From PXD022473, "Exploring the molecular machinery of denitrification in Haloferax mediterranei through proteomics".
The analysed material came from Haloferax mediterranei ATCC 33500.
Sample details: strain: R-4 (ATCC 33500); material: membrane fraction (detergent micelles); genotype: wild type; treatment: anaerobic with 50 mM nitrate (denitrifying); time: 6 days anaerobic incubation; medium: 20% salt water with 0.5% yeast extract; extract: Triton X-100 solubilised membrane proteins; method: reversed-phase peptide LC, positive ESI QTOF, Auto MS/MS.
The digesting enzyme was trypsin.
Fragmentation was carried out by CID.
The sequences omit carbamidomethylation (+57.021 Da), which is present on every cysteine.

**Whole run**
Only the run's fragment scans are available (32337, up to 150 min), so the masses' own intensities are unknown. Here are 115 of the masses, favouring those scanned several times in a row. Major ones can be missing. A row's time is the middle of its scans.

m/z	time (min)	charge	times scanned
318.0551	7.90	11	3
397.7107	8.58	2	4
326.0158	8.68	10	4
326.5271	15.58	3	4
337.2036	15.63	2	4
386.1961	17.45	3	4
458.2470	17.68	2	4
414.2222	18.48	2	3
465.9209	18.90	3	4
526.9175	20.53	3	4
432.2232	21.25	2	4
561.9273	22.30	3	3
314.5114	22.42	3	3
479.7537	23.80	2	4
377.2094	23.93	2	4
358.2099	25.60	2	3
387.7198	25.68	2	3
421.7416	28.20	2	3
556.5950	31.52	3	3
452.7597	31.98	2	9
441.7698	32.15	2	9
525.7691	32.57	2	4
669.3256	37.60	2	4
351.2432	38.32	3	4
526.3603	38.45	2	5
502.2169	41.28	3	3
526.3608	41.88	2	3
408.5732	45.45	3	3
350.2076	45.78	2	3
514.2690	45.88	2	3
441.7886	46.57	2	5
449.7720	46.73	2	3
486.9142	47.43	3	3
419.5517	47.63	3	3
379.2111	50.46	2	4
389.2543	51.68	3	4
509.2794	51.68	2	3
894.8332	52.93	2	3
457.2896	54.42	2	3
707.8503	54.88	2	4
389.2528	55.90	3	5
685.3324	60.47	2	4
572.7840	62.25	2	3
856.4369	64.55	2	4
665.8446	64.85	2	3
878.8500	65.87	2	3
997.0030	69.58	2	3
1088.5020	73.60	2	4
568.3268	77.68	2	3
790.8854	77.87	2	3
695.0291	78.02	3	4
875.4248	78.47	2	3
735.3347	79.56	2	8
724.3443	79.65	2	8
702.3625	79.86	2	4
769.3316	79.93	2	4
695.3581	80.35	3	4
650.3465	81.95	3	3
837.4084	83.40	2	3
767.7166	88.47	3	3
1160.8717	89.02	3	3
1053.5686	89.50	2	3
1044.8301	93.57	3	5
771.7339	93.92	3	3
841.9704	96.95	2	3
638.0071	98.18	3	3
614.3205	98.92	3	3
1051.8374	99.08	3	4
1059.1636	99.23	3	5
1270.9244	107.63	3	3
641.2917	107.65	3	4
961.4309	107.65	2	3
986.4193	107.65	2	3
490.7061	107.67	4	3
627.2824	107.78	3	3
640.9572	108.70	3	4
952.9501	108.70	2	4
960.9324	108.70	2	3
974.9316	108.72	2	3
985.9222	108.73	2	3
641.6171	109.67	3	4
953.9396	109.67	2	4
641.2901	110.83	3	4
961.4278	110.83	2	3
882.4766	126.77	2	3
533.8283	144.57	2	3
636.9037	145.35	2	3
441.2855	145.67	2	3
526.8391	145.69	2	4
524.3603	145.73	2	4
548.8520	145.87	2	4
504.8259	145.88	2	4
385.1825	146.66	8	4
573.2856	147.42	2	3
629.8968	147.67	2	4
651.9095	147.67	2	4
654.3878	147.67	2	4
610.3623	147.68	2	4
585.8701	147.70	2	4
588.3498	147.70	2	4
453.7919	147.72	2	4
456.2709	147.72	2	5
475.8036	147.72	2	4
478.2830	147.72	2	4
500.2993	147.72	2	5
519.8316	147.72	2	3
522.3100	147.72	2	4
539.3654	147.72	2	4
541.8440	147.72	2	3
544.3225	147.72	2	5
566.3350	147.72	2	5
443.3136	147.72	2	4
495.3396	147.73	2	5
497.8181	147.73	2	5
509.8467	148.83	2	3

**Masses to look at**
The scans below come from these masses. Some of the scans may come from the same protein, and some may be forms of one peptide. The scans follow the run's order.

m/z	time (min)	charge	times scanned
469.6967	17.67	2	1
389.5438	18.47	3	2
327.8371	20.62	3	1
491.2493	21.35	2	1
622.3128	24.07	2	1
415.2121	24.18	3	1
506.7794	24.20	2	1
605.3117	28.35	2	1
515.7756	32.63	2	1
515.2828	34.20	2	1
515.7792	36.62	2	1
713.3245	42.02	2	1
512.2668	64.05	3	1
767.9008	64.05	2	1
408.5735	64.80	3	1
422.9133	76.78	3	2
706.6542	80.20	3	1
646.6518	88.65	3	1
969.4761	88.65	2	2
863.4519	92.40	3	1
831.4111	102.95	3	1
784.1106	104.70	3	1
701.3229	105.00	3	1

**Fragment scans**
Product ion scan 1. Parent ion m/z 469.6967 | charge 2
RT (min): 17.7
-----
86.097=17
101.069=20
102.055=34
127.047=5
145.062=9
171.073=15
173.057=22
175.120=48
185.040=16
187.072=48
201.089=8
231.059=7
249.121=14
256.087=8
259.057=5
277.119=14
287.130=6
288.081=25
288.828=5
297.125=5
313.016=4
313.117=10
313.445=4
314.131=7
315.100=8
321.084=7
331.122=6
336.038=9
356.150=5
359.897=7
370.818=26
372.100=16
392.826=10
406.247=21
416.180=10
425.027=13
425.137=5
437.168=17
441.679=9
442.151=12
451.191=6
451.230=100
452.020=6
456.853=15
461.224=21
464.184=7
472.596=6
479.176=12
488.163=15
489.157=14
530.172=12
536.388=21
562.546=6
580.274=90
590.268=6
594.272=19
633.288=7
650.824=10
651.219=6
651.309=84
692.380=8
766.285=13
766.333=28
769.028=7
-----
Possible peptides: {"GDDAEFER": 0.99}
From: Dimethylsulfoxide reductase (dmsA, I3R6N8)
Peak assignments: 102.06 imm(E), 145.06 a(2)+, 173.06 b(2)+, 175.12 y(1)+, 187.07 int. DA, 201.09 int. AE, 231.06 int. DD, 277.12 int. EF, 288.08 b(3)+, 451.23 y(3)+, 488.16 b(5)+, 580.27 y(4)+, 651.31 y(5)+, 766.33 y(6)+

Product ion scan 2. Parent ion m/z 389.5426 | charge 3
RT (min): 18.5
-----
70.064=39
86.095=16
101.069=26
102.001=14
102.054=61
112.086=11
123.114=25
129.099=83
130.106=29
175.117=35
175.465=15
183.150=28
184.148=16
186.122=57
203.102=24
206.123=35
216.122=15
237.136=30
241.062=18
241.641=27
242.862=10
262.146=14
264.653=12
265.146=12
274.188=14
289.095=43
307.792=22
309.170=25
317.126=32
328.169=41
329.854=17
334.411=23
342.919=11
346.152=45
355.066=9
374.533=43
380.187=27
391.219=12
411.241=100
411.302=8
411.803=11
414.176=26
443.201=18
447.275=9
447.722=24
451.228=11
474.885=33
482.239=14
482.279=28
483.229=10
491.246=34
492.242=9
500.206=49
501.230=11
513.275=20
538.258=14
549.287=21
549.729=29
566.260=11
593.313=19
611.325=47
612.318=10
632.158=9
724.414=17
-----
Possible peptides: {"GKCPLEAHVR": 0.99}
From: Dimethylsulfoxide reductase (dmsA, I3R6N8)
Peak assignments: 70.06 imm(P), 86.10 imm(L/I), 102.05 imm(E), 112.09 imm(R-NH3), 175.12 y(1)+, 186.12 b(2)+, 206.12 y(3)++, 241.64 y(4)++, 274.19 y(2)+, 346.15 b(3)+, 411.24 y(3)+, 443.20 b(4)+, 451.23 int. LEAH, 482.24 y(8)-H2O++, 482.28 y(4)+, 491.25 y(8)++, 593.31 y(5)-H2O+, 611.33 y(5)+, 724.41 y(6)+

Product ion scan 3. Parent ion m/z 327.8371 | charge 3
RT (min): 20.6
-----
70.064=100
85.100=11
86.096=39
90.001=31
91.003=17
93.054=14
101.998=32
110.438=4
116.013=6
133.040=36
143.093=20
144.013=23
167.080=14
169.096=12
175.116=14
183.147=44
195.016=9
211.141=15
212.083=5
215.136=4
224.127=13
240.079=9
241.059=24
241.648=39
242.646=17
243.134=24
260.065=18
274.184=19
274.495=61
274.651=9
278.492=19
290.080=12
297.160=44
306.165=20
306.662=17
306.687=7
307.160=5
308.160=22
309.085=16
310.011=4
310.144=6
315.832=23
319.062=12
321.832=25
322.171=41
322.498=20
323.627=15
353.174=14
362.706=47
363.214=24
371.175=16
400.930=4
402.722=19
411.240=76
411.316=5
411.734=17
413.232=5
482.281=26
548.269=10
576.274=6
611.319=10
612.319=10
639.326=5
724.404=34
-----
Compared with scan 2, the neutral mass is about 185.12 Da lighter. Shared peaks include scan 2's y(1)+, y(2)+, y(3)+, y(4)+, y(4)++, y(5)+ and y(6)+.
Possible peptides: {"CPLEAHVR": 0.99}
From: Dimethylsulfoxide reductase (dmsA, I3R6N8)
Peak assignments: 70.06 imm(P), 86.10 imm(L/I), 133.04 a(1)+, 175.12 y(1)+, 183.15 int. PL-CO, 211.14 int. PL, 215.14 int. LE-CO, 240.08 b(2)-H2O+, 241.65 y(4)++, 243.13 int. LE, 274.18 y(2)+, 297.16 y(5)-H2O++, 306.17 y(5)++, 321.83 precursor-H2O+++, 362.71 y(6)++, 371.18 b(3)+, 402.72 y(7)-NH3++, 411.24 y(3)+, 482.28 y(4)+, 611.32 y(5)+, 724.40 y(6)+

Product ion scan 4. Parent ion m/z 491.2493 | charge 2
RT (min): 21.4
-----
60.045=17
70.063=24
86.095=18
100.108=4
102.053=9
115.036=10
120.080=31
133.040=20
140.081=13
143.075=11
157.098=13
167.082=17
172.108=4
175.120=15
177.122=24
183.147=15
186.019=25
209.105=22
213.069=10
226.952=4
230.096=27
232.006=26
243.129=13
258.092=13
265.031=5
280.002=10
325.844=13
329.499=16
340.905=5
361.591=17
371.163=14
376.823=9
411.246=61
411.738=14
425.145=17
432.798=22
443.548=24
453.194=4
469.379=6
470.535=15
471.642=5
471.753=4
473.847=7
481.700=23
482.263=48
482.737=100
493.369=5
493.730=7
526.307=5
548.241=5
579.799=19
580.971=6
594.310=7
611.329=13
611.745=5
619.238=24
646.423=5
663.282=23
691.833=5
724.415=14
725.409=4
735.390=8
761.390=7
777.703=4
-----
Same neutral mass as scan 3, in a different charge state. Shared peaks include that scan's y(1)+, y(3)+, y(5)+ and y(6)+.
Possible peptides: {"CPLEAHVR": 0.90}
From: Dimethylsulfoxide reductase (dmsA, I3R6N8)
Peak assignments: 86.10 imm(L/I), 175.12 y(1)+, 230.10 a(2)+, 258.09 b(2)+, 411.25 y(3)+, 482.74 precursor-NH3++, 611.33 y(5)+, 724.42 y(6)+

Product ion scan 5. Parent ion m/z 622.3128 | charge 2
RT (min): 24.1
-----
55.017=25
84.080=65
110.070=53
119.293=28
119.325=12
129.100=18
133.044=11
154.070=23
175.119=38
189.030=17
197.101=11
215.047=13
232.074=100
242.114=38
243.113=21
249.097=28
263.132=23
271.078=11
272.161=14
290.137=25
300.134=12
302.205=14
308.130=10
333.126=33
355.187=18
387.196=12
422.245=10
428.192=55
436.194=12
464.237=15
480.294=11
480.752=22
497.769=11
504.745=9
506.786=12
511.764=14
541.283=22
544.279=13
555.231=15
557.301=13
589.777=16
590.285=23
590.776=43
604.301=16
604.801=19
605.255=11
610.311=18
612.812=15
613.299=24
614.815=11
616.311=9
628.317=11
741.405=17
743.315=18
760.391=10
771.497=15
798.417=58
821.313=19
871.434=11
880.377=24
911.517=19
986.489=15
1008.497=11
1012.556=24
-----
Possible peptides: {"ACTLGLSHTQR": 0.99}
From: Dimethylsulfoxide reductase (dmsA, I3R6N8)
Peak assignments: 110.07 imm(H), 133.04 imm(C(cam)), 175.12 y(1)+, 232.07 b(2)+, 272.16 int. TLG, 333.13 b(3)+, 387.20 y(3)-NH3+, 428.19 b(4)-H2O+, 497.77 y(9)-H2O++, 506.79 y(9)++, 541.28 y(4)+, 610.31 y(5)-H2O+, 613.30 precursor-H2O++, 616.31 b(6)+, 628.32 y(5)+, 741.41 y(6)+, 798.42 y(7)+, 911.52 y(8)+, 1012.56 y(9)+

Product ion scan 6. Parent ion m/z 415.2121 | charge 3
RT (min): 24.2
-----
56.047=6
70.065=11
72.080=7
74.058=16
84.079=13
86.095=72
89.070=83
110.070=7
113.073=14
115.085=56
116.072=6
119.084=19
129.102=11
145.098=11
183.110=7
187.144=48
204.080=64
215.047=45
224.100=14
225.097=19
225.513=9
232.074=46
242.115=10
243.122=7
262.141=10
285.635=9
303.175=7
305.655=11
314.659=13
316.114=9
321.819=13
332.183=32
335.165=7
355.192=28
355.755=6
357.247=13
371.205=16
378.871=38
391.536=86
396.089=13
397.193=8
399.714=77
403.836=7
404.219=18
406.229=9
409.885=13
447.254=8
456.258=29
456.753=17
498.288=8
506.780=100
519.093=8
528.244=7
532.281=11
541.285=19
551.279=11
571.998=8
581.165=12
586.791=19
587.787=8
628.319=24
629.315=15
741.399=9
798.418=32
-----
The same neutral mass as scan 5, at another charge and at about the same time. Shared peaks include scan 5's b(2)+, y(4)+, y(5)+, y(6)+, y(7)+ and y(9)++.
Possible peptides: {"ACTLGLSHTQR": 0.99}
From: Dimethylsulfoxide reductase (dmsA, I3R6N8)
Peak assignments: 86.10 imm(L/I), 110.07 imm(H), 204.08 a(2)+, 225.10 int. SH, 232.07 b(2)+, 262.14 y(4)-H2O++, 303.18 y(2)+, 305.66 y(5)-H2O++, 314.66 y(5)++, 371.21 y(6)++, 399.71 y(7)++, 404.22 y(3)+, 447.25 y(8)-H2O++, 456.26 y(8)++, 506.78 y(9)++, 541.29 y(4)+, 586.79 y(10)++, 628.32 y(5)+, 741.40 y(6)+, 798.42 y(7)+

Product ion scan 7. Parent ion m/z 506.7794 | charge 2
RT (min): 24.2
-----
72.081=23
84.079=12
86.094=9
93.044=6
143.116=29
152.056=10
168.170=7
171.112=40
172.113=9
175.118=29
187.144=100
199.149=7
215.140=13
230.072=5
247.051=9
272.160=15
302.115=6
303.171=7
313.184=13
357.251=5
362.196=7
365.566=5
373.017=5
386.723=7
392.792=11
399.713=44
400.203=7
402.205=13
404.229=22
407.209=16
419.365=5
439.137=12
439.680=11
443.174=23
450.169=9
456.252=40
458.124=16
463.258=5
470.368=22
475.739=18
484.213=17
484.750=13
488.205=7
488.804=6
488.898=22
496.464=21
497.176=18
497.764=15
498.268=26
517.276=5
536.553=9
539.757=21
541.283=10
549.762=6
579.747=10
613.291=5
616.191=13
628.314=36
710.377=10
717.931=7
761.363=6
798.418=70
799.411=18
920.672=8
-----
Compared with scan 5, this peptide measures about 231.07 Da lighter. The peaks in common include that scan's y(1)+, y(4)+, y(5)+ and y(7)+.
Possible peptides: {"TLGLSHTQR": 0.99}
From: Dimethylsulfoxide reductase (dmsA, I3R6N8)
Peak assignments: 143.12 int. LG-CO, 171.11 int. LG, 175.12 y(1)+, 187.14 a(2)+, 215.14 b(2)+, 272.16 b(3)+, 362.20 y(6)-H2O++, 399.71 y(7)++, 404.23 y(3)+, 456.25 y(8)++, 498.27 precursor-NH3++, 541.28 y(4)+, 628.31 y(5)+, 710.38 b(7)+, 798.42 y(7)+

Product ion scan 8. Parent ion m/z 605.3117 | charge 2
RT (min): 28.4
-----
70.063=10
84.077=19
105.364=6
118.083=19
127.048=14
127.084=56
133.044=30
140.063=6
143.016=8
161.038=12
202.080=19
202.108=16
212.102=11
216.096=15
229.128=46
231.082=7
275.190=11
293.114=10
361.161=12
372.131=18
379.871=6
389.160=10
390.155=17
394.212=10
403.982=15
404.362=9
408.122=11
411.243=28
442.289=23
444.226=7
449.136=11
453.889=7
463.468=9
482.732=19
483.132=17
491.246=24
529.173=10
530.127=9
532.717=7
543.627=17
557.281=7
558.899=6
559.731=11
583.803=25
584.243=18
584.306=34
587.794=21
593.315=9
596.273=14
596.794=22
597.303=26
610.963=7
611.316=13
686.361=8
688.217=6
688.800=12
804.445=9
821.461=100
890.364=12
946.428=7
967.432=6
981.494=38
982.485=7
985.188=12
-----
Possible peptides: {"GK(+43.01)CPLEAHVR": 0.30, "(+43.01)-GKCPLEAHVR": 0.10}
From: Dimethylsulfoxide reductase (dmsA, I3R6N8), if the peptide is right
Peak assignments, assuming the first: 70.06 imm(P), 212.10 b(2)-NH3+, 229.13 b(2)+, 361.16 a(3)+, 372.13 b(3)-NH3+, 389.16 b(3)+, 394.21 y(3)-NH3+, 411.24 y(3)+, 482.73 y(8)-NH3++, 491.25 y(8)++, 593.32 y(5)-H2O+, 596.79 precursor-NH3++, 611.32 y(5)+, 804.45 y(7)-NH3+, 821.46 y(7)+, 981.49 y(8)+

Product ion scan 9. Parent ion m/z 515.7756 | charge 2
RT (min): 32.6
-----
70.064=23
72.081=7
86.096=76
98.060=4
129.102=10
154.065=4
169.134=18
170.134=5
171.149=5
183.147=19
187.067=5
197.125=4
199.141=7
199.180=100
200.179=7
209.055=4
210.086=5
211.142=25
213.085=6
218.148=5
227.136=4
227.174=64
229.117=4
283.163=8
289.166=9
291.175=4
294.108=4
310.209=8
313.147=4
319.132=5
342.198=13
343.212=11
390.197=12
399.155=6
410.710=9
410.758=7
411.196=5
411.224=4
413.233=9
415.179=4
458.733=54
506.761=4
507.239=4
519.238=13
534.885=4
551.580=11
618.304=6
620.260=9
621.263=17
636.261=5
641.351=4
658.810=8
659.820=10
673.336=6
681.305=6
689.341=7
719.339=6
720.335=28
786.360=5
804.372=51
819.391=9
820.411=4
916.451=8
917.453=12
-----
Possible peptides: {"LLDAVEN(+0.98)GAK": 0.95}
From: Dimethylsulfoxide reductase (dmsA, I3R6N8)
Peak assignments: 72.08 imm(V), 86.10 imm(L/I), 129.10 y(1)-H2O+, 199.18 a(2)+, 218.15 y(2)+, 227.17 b(2)+, 229.12 int. LD, 342.20 b(3)+, 390.20 y(4)+, 413.23 b(4)+, 415.18 int. DAVE, 506.76 precursor-H2O++, 519.24 y(5)+, 618.30 y(6)+, 641.35 b(6)+, 689.34 y(7)+, 786.36 y(8)-H2O+, 804.37 y(8)+, 917.45 y(9)+

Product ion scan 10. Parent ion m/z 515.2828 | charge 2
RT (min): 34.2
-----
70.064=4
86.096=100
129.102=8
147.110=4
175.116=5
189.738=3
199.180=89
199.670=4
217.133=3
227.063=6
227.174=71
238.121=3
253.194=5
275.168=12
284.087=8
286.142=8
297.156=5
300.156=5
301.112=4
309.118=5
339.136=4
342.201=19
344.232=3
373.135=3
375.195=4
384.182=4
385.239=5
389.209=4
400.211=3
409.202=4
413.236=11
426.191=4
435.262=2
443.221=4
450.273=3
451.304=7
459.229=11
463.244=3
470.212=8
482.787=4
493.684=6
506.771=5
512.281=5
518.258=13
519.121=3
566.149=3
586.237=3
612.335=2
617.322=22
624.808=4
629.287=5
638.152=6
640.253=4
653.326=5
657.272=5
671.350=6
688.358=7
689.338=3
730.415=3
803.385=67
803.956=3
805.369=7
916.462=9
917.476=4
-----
Against scan 9, this peptide measures about 0.99 Da lighter. Recurring here: that scan's b(2)+, b(3)+ and b(4)+. Moved by the same mass: that scan's y(4)+ to 389.21, y(5)+ to 518.26, y(6)+ to 617.32, y(7)+ to 688.36, y(8)+ to 803.39.
Possible peptides: {"LLDAVENGAK": 0.99}
From: Dimethylsulfoxide reductase (dmsA, I3R6N8)
Peak assignments: 86.10 imm(L/I), 129.10 y(1)-H2O+, 147.11 y(1)+, 199.18 a(2)+, 227.17 b(2)+, 275.17 y(3)+, 300.16 y(6)-H2O++, 301.11 int. ENG, 342.20 b(3)+, 385.24 a(4)+, 389.21 y(4)+, 413.24 b(4)+, 506.77 precursor-NH3++, 518.26 y(5)+, 617.32 y(6)+, 688.36 y(7)+, 803.39 y(8)+, 916.46 y(9)+

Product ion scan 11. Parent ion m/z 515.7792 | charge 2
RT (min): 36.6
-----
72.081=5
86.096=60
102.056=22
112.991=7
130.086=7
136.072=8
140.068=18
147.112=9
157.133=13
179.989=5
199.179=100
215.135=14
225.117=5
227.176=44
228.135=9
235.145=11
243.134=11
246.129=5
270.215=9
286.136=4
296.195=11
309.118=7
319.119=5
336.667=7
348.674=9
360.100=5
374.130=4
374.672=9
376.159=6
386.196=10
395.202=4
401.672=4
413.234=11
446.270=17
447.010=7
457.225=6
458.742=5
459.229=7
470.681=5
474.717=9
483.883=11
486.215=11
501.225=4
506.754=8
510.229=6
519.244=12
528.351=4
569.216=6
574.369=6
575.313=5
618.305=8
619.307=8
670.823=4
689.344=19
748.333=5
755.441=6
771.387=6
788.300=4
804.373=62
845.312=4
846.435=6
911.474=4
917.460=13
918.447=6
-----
The same precursor as scan 9, but 4 min later. Shared peaks include that scan's b(2)+, b(4)+, y(5)+, y(6)+, y(7)+, y(8)+ and y(9)+.
Possible peptides: {"LLDAVEN(+0.98)GAK": 0.85}
From: Dimethylsulfoxide reductase (dmsA, I3R6N8)
Peak assignments: 72.08 imm(V), 86.10 imm(L/I), 102.06 imm(E), 130.09 y(1)-NH3+, 147.11 y(1)+, 199.18 a(2)+, 227.18 b(2)+, 336.67 y(7)-NH3++, 413.23 b(4)+, 459.23 y(9)++, 501.23 y(5)-H2O+, 519.24 y(5)+, 618.31 y(6)+, 689.34 y(7)+, 804.37 y(8)+, 917.46 y(9)+

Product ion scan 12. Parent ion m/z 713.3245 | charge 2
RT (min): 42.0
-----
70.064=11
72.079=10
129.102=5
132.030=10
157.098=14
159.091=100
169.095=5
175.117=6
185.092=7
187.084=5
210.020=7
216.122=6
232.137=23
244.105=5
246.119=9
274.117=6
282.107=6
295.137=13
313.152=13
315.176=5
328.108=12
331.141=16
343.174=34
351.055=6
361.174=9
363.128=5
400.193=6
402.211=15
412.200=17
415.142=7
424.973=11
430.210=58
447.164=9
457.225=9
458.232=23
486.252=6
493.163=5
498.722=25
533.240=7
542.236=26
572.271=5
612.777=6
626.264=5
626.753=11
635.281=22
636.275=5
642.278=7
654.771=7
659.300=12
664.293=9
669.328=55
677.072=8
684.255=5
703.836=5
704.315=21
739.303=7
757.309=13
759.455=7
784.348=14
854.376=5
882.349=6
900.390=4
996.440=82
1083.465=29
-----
Possible peptides: {"VGWSPDDPNPEGR": 0.99}
From: Dimethylsulfoxide reductase (dmsA, I3R6N8)
Peak assignments: 70.06 imm(P), 72.08 imm(V), 129.10 a(2)+, 157.10 b(2)+, 159.09 imm(W), 175.12 y(1)+, 185.09 int. SP, 232.14 y(2)+, 244.11 int. GW, 274.12 int. WS, 315.18 a(3)+, 331.14 int. GWS, 343.17 b(3)+, 402.21 a(4)+, 412.20 b(4)-H2O+, 415.14 int. SPDD, 430.21 b(4)+, 458.23 y(4)+, 498.72 y(9)++, 533.24 y(10)-H2O++, 542.24 y(10)++, 572.27 y(5)+, 626.26 y(11)-H2O++, 626.75 y(11)-NH3++, 635.28 y(11)++, 642.28 b(6)+, 654.77 y(12)-H2O++, 669.33 y(6)+, 704.32 precursor-H2O++, 739.30 b(7)-H2O+, 757.31 b(7)+, 784.35 y(7)+, 854.38 b(8)+, 882.35 y(8)-NH3+, 996.44 y(9)+, 1083.47 y(10)+

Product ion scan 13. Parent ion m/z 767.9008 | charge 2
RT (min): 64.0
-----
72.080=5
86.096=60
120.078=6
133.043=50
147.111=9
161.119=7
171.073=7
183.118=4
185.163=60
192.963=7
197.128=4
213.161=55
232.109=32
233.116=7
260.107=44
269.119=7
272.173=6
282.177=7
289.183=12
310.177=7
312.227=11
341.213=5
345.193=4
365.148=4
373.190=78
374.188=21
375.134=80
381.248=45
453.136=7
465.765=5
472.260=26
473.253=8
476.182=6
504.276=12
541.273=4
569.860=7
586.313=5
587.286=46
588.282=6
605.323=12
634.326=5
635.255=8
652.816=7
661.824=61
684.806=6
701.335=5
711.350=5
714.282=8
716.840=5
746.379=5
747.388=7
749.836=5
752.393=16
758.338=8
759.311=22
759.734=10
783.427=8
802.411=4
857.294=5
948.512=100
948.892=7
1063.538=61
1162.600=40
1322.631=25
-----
Possible peptides: {"LVCVDPVFTNTAAK": 0.99}
From: Dimethylsulfoxide reductase (dmsA, I3R6N8)
Peak assignments: 72.08 imm(V), 86.10 imm(L/I), 133.04 imm(C(cam)), 147.11 y(1)+, 185.16 a(2)+, 197.13 int. PV, 213.16 b(2)+, 232.11 int. VC-CO, 260.11 int. VC, 289.18 y(3)+, 345.19 a(3)+, 373.19 b(3)+, 375.13 int. CVD, 472.26 b(4)+, 504.28 y(5)+, 587.29 b(5)+, 605.32 y(6)+, 652.82 y(12)-H2O++, 661.82 y(12)++, 711.35 y(13)++, 752.39 y(7)+, 948.51 y(9)+, 1063.54 y(10)+, 1162.60 y(11)+, 1322.63 y(12)+

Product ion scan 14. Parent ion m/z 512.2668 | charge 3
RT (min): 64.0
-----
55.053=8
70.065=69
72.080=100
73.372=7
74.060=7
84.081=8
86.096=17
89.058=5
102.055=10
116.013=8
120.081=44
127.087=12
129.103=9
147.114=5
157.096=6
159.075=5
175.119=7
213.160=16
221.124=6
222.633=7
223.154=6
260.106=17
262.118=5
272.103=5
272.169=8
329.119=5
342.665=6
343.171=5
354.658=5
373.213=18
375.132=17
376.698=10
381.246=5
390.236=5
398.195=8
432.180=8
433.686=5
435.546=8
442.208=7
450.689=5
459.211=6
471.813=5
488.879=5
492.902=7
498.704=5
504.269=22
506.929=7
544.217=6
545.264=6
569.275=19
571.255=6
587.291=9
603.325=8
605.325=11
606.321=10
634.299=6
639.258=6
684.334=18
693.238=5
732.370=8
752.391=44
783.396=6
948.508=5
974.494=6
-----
Same neutral mass as scan 13, in a different charge state and at about the same time. The peaks in common include scan 13's b(2)+, b(5)+, y(1)+, y(5)+, y(6)+, y(7)+ and y(9)+.
Possible peptides: {"LVCVDPVFTNTAAK": 0.90}
From: Dimethylsulfoxide reductase (dmsA, I3R6N8)
Peak assignments: 70.07 imm(P), 72.08 imm(V), 74.06 y(1)++, 84.08 imm(K-NH3), 86.10 imm(L/I), 120.08 imm(F), 129.10 y(1)-H2O+, 147.11 y(1)+, 213.16 b(2)+, 260.11 int. VC, 373.21 y(4)-NH3+, 375.13 int. CVD, 376.70 y(7)++, 390.24 y(4)+, 504.27 y(5)+, 569.28 b(5)-H2O+, 587.29 b(5)+, 605.33 y(6)+, 684.33 b(6)+, 752.39 y(7)+, 783.40 b(7)+, 948.51 y(9)+

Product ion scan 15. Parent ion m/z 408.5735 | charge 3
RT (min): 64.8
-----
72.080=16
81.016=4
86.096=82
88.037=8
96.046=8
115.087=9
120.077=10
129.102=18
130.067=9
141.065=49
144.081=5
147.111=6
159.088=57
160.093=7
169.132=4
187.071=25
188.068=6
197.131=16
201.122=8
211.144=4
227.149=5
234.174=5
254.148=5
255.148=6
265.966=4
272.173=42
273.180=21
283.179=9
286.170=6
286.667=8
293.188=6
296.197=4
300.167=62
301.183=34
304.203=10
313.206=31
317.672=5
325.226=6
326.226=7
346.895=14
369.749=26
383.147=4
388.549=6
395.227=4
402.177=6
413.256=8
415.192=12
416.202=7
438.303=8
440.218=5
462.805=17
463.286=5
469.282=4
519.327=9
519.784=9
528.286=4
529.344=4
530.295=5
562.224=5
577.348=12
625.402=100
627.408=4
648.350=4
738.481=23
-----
Possible peptides: {"ADLWLPVKPGK": 0.90}
From: Dimethylsulfoxide reductase (dmsA, I3R6N8)
Peak assignments: 72.08 imm(V), 86.10 imm(L/I), 129.10 y(1)-H2O+, 147.11 y(1)+, 187.07 b(2)+, 301.18 y(3)+, 313.21 y(6)++, 369.75 y(7)++, 413.26 int. LWL, 519.33 y(9)++, 530.30 b(10)-H2O++, 625.40 y(6)+, 738.48 y(7)+

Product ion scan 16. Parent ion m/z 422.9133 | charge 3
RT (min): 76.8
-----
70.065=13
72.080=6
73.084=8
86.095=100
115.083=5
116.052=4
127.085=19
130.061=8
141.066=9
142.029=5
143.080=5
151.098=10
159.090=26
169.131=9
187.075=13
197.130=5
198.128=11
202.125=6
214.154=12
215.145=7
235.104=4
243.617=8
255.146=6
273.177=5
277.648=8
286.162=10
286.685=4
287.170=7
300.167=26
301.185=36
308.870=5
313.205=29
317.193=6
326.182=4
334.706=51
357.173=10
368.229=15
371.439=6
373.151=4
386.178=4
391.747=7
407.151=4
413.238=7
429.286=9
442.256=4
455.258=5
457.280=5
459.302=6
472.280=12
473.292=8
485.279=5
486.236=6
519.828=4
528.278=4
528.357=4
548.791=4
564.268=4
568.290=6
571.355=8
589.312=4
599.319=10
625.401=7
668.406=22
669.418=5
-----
Relative to scan 15, the neutral mass is about 43.02 Da heavier. The peaks in common include scan 15's b(2)+ and y(3)+. Shifted by that mass, divided by the ion's charge: that scan's y(6)+ to 668.41, y(6)++ to 334.71.
Possible peptides: {"ADLWLPVK(+43.01)PGK": 0.75, "ADLWLPVKPGK(+43.01)": 0.15}
From: Dimethylsulfoxide reductase (dmsA, I3R6N8)
Peak assignments, assuming the first: 70.07 imm(P), 72.08 imm(V), 86.10 imm(L/I), 151.10 y(3)++, 159.09 imm(W), 187.08 b(2)+, 301.19 y(3)+, 326.18 int. K(+43.01)PG, 334.71 y(6)++, 368.23 int. PVK(+43.01), 455.26 y(4)-NH3+, 472.28 y(4)+, 486.24 b(4)+, 528.28 int. DLWL, 571.36 y(5)+, 599.32 b(5)+, 668.41 y(6)+

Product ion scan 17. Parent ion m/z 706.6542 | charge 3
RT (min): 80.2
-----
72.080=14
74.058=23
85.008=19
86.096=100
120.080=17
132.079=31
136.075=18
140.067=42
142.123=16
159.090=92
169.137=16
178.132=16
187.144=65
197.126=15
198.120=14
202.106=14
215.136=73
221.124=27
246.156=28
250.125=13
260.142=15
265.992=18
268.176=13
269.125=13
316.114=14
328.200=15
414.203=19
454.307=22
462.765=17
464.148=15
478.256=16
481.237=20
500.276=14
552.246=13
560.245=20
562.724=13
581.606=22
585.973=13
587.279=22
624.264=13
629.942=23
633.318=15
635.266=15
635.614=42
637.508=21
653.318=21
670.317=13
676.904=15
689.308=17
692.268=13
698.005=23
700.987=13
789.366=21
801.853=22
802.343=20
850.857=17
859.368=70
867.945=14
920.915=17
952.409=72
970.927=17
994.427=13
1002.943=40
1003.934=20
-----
Possible peptides: {"ITWDEALDHIASEM(+15.99)EDAR": 0.90}
From: Dimethylsulfoxide reductase (dmsA, I3R6N8)
Peak assignments: 86.10 imm(L/I), 159.09 imm(W), 187.14 a(2)+, 197.13 b(2)-H2O+, 215.14 b(2)+, 246.16 y(2)+, 316.11 int. DEA, 633.32 b(11)++, 700.99 precursor-NH3+++, 801.85 y(14)++, 850.86 y(15)-NH3++, 859.37 y(15)++, 952.41 y(16)++, 994.43 y(17)-NH3++, 1002.94 y(17)++

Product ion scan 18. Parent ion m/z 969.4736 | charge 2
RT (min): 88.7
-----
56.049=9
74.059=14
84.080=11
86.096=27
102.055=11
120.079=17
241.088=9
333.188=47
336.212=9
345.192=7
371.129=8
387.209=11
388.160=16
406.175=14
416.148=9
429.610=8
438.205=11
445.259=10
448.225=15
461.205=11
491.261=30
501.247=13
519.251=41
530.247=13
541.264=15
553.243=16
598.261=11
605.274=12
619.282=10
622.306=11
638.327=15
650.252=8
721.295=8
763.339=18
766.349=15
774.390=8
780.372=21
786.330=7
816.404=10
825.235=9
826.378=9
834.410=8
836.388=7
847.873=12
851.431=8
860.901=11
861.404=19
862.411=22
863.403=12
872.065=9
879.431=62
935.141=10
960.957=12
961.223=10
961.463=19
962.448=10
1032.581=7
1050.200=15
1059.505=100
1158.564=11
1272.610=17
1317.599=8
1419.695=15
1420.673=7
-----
Possible peptides: {"LSGGGFFNVPTNEVADWK": 0.99}
From: Dimethylsulfoxide reductase (dmsA, I3R6N8)
Peak assignments: 74.06 imm(T), 84.08 imm(K-NH3), 86.10 imm(L/I), 102.06 imm(E), 120.08 imm(F), 333.19 y(2)+, 448.23 y(3)+, 491.26 a(6)+, 501.25 b(6)-H2O+, 519.25 b(6)+, 530.25 y(9)++, 763.34 b(8)-NH3+, 780.37 b(8)+, 851.43 a(9)+, 860.90 y(16)-NH3++, 861.40 y(7)+, 862.41 b(9)-NH3+, 879.43 b(9)+, 960.96 precursor-NH3++, 961.46 precursor-NH3++ M+1, 962.45 y(8)+, 1059.51 y(9)+, 1158.56 y(10)+, 1272.61 y(11)+, 1419.70 b(14)+

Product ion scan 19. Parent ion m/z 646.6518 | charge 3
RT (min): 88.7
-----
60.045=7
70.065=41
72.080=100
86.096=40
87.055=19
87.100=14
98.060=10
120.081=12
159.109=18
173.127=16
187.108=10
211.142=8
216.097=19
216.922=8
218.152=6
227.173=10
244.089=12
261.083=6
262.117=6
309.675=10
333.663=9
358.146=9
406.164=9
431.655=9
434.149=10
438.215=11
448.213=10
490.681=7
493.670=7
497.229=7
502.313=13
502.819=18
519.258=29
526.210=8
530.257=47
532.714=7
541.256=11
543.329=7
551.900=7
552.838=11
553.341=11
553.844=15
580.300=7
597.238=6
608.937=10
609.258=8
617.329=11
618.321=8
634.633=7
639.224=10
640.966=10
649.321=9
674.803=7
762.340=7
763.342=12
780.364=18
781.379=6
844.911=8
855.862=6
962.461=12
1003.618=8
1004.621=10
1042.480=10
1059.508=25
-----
Same neutral mass as scan 18, in a different charge state and at about the same time. The peaks in common include that scan's b(6)+, b(8)+, y(3)+, y(8)+, y(9)+ and y(9)++.
Possible peptides: {"LSGGGFFNVPTNEVADWK": 0.90}
From: Dimethylsulfoxide reductase (dmsA, I3R6N8)
Peak assignments: 60.05 imm(S), 70.07 imm(P), 72.08 imm(V), 86.10 imm(L/I), 87.06 imm(N), 120.08 imm(F), 173.13 a(2)+, 216.10 y(3)-NH3++, 262.12 int. FN, 448.21 y(3)+, 519.26 b(6)+, 530.26 y(9)++, 541.26 int. PTNEV, 618.32 y(5)+, 640.97 precursor-NH3+++, 763.34 b(8)-NH3+, 780.36 b(8)+, 962.46 y(8)+, 1042.48 y(9)-NH3+, 1059.51 y(9)+

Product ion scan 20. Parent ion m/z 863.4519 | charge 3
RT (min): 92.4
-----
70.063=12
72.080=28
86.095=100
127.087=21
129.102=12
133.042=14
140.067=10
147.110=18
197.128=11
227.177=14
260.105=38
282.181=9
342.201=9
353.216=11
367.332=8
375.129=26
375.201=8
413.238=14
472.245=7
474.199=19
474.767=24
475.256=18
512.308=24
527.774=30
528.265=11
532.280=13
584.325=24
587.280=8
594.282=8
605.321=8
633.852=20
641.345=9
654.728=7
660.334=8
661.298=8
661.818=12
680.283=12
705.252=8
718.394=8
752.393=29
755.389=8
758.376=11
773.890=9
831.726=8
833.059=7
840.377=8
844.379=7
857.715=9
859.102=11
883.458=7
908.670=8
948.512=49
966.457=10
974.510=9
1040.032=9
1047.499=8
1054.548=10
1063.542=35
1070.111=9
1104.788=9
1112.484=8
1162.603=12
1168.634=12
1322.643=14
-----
Compared with scan 13, the neutral mass is about 1053.55 Da heavier. Recurring here: that scan's y(1)+, y(6)+, y(7)+, y(9)+, y(10)+, y(11)+, y(12)+ and y(12)++.
Possible peptides: {"LLDAVENGAK(+43.01)LVCVDPVFTNTAAK": 0.90}
From: Dimethylsulfoxide reductase (dmsA, I3R6N8)
Peak assignments: 70.06 imm(P), 72.08 imm(V), 86.10 imm(L/I), 129.10 y(1)-H2O+, 133.04 imm(C(cam)), 147.11 y(1)+, 197.13 int. PV, 227.18 b(2)+, 260.11 int. VC, 342.20 b(3)+, 375.13 int. CVD, 413.24 b(4)+, 474.20 int. VCVD, 474.77 y(9)++, 512.31 b(5)+, 527.77 b(10)++, 532.28 y(10)++, 584.33 b(11)++, 605.32 y(6)+, 633.85 b(12)++, 641.35 b(6)+, 660.33 int. PVFTNT, 661.82 y(12)++, 752.39 y(7)+, 755.39 b(7)+, 883.46 b(9)+, 948.51 y(9)+, 974.51 y(18)++, 1054.55 b(10)+, 1063.54 y(10)+, 1162.60 y(11)+, 1322.64 y(12)+

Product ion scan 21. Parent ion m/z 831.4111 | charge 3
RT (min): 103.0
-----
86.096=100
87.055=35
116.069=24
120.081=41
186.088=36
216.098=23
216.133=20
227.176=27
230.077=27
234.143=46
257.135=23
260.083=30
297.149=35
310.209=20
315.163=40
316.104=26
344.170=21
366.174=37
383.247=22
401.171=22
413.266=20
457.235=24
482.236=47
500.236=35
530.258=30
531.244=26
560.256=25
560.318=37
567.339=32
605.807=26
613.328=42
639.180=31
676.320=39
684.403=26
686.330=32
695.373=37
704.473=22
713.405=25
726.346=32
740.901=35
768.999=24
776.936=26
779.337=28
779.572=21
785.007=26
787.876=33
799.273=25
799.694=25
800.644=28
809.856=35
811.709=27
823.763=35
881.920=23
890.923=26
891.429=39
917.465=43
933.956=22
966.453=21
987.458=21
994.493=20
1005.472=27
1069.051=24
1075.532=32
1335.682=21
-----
Possible peptides: {"NANTVIVWGSDIFASQLQQDASK": 0.90}
From: Dimethylsulfoxide reductase (dmsA, I3R6N8)
Peak assignments: 86.10 imm(L/I), 87.06 a(1)+, 120.08 imm(F), 186.09 b(2)+, 216.13 y(2)-H2O+, 234.14 y(2)+, 315.16 int. NTV, 401.17 b(4)+, 457.24 int. SQLQ, 482.24 b(5)-H2O+, 500.24 b(5)+, 530.26 y(5)-H2O+, 531.24 y(5)-NH3+, 613.33 b(6)+, 676.32 y(6)+, 695.37 b(7)-NH3+, 881.92 y(16)-H2O++, 890.92 y(16)++, 891.43 y(16)++ M+1, 917.47 y(8)+, 987.46 y(9)-NH3+, 1075.53 y(10)+, 1335.68 y(12)+

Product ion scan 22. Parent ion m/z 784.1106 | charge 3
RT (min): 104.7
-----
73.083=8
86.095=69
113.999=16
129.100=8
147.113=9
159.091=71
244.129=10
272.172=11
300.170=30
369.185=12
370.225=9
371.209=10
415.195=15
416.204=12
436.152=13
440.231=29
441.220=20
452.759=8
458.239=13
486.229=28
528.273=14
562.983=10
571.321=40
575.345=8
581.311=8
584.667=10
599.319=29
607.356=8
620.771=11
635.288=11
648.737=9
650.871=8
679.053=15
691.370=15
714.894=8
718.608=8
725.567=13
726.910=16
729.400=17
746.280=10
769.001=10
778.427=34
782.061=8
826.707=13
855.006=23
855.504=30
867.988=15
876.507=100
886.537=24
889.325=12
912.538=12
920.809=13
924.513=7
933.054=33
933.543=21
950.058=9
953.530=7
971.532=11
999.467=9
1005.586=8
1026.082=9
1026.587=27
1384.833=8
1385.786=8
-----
Possible peptides: {"ADLWLPVKPGK(+43.01)DTPLTLAMIK": 0.30}
From: Dimethylsulfoxide reductase (dmsA, I3R6N8), if the peptide is right
Peak assignments: 86.10 imm(L/I), 129.10 y(1)-H2O+, 147.11 y(1)+, 159.09 imm(W), 415.20 int. DLW, 458.24 a(4)+, 486.23 b(4)+, 571.32 a(5)+, 581.31 b(5)-H2O+, 599.32 b(5)+, 778.43 precursor-NH3+++, 867.99 y(16)-NH3++, 876.51 y(16)++, 886.54 y(8)+, 933.05 y(17)++, 971.53 b(18)-H2O++, 1026.08 y(18)++

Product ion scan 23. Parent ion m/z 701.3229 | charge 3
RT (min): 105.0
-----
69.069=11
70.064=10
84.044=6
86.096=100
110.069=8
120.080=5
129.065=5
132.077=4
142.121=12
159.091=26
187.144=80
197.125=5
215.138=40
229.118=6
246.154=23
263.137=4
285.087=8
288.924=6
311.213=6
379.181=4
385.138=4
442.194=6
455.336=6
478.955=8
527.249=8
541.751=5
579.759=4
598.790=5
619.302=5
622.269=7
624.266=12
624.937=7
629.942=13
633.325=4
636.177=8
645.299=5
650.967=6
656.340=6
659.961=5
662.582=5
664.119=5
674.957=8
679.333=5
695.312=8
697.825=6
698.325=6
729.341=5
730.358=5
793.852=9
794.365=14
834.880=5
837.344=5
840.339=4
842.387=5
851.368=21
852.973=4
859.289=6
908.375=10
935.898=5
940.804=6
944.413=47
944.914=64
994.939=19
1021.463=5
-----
Compared with scan 17, this peptide measures about 15.99 Da lighter. Shared peaks include scan 17's b(2)+ and y(2)+. Shifted by that mass, divided by the ion's charge: scan 17's y(14)++ to 793.85, y(15)++ to 851.37, y(16)++ to 944.41, y(17)++ to 994.94.
Possible peptides: {"ITWDEALDHIASEMEDAR": 0.99}
From: Dimethylsulfoxide reductase (dmsA, I3R6N8)
Peak assignments: 84.04 imm(E-H2O), 86.10 imm(L/I), 110.07 imm(H), 159.09 imm(W), 187.14 a(2)+, 197.13 b(2)-H2O+, 215.14 b(2)+, 229.12 int. LD, 246.15 y(2)+, 579.76 y(10)++, 629.94 y(16)+++, 645.30 b(5)+, 695.31 precursor-H2O+++, 698.33 b(6)-H2O+, 729.34 y(13)++, 793.85 y(14)++, 837.34 y(7)+, 851.37 y(15)++, 908.38 y(8)+, 935.90 y(16)-NH3++, 944.41 y(16)++, 944.91 y(16)++ M+1, 994.94 y(17)++, 1021.46 y(9)+

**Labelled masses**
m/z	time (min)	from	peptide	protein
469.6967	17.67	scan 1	GDDAEFER	dmsA
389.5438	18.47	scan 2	GKCPLEAHVR	dmsA
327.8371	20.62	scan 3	CPLEAHVR	dmsA
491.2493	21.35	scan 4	CPLEAHVR	dmsA
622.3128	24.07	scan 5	ACTLGLSHTQR	dmsA
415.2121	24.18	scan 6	ACTLGLSHTQR	dmsA
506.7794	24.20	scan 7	TLGLSHTQR	dmsA
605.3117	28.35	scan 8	GK(+43.01)CPLEAHVR (only a guess)	dmsA, if the peptide is right
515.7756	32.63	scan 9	LLDAVEN(+0.98)GAK	dmsA
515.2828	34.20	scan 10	LLDAVENGAK	dmsA
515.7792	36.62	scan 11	LLDAVEN(+0.98)GAK	dmsA
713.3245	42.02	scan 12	VGWSPDDPNPEGR	dmsA
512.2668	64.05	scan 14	LVCVDPVFTNTAAK	dmsA
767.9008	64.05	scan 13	LVCVDPVFTNTAAK	dmsA
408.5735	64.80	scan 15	ADLWLPVKPGK	dmsA
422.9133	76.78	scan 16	ADLWLPVK(+43.01)PGK (site uncertain)	dmsA
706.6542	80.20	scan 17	ITWDEALDHIASEM(+15.99)EDAR	dmsA
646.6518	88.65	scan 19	LSGGGFFNVPTNEVADWK	dmsA
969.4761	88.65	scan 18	LSGGGFFNVPTNEVADWK	dmsA
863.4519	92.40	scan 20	LLDAVENGAK(+43.01)LVCVDPVFTNTAAK	dmsA
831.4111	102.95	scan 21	NANTVIVWGSDIFASQLQQDASK	dmsA
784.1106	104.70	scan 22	ADLWLPVKPGK(+43.01)DTPLTLAMIK (only a guess)	dmsA, if the peptide is right
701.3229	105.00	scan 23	ITWDEALDHIASEMEDAR	dmsA

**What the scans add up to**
- Scans 1, 2, 3, 4, 5, 6, 7, 9, 10, 11, 12, 13, 14, 15, 16, 17, 18, 19, 20, 21 and 23: 13 peptides of Dimethylsulfoxide reductase (dmsA, I3R6N8). These scans cover residues 70-79, 99-109, 123-161 and 212-287 of its 831 residues. Scans 8 and 22 may belong here too.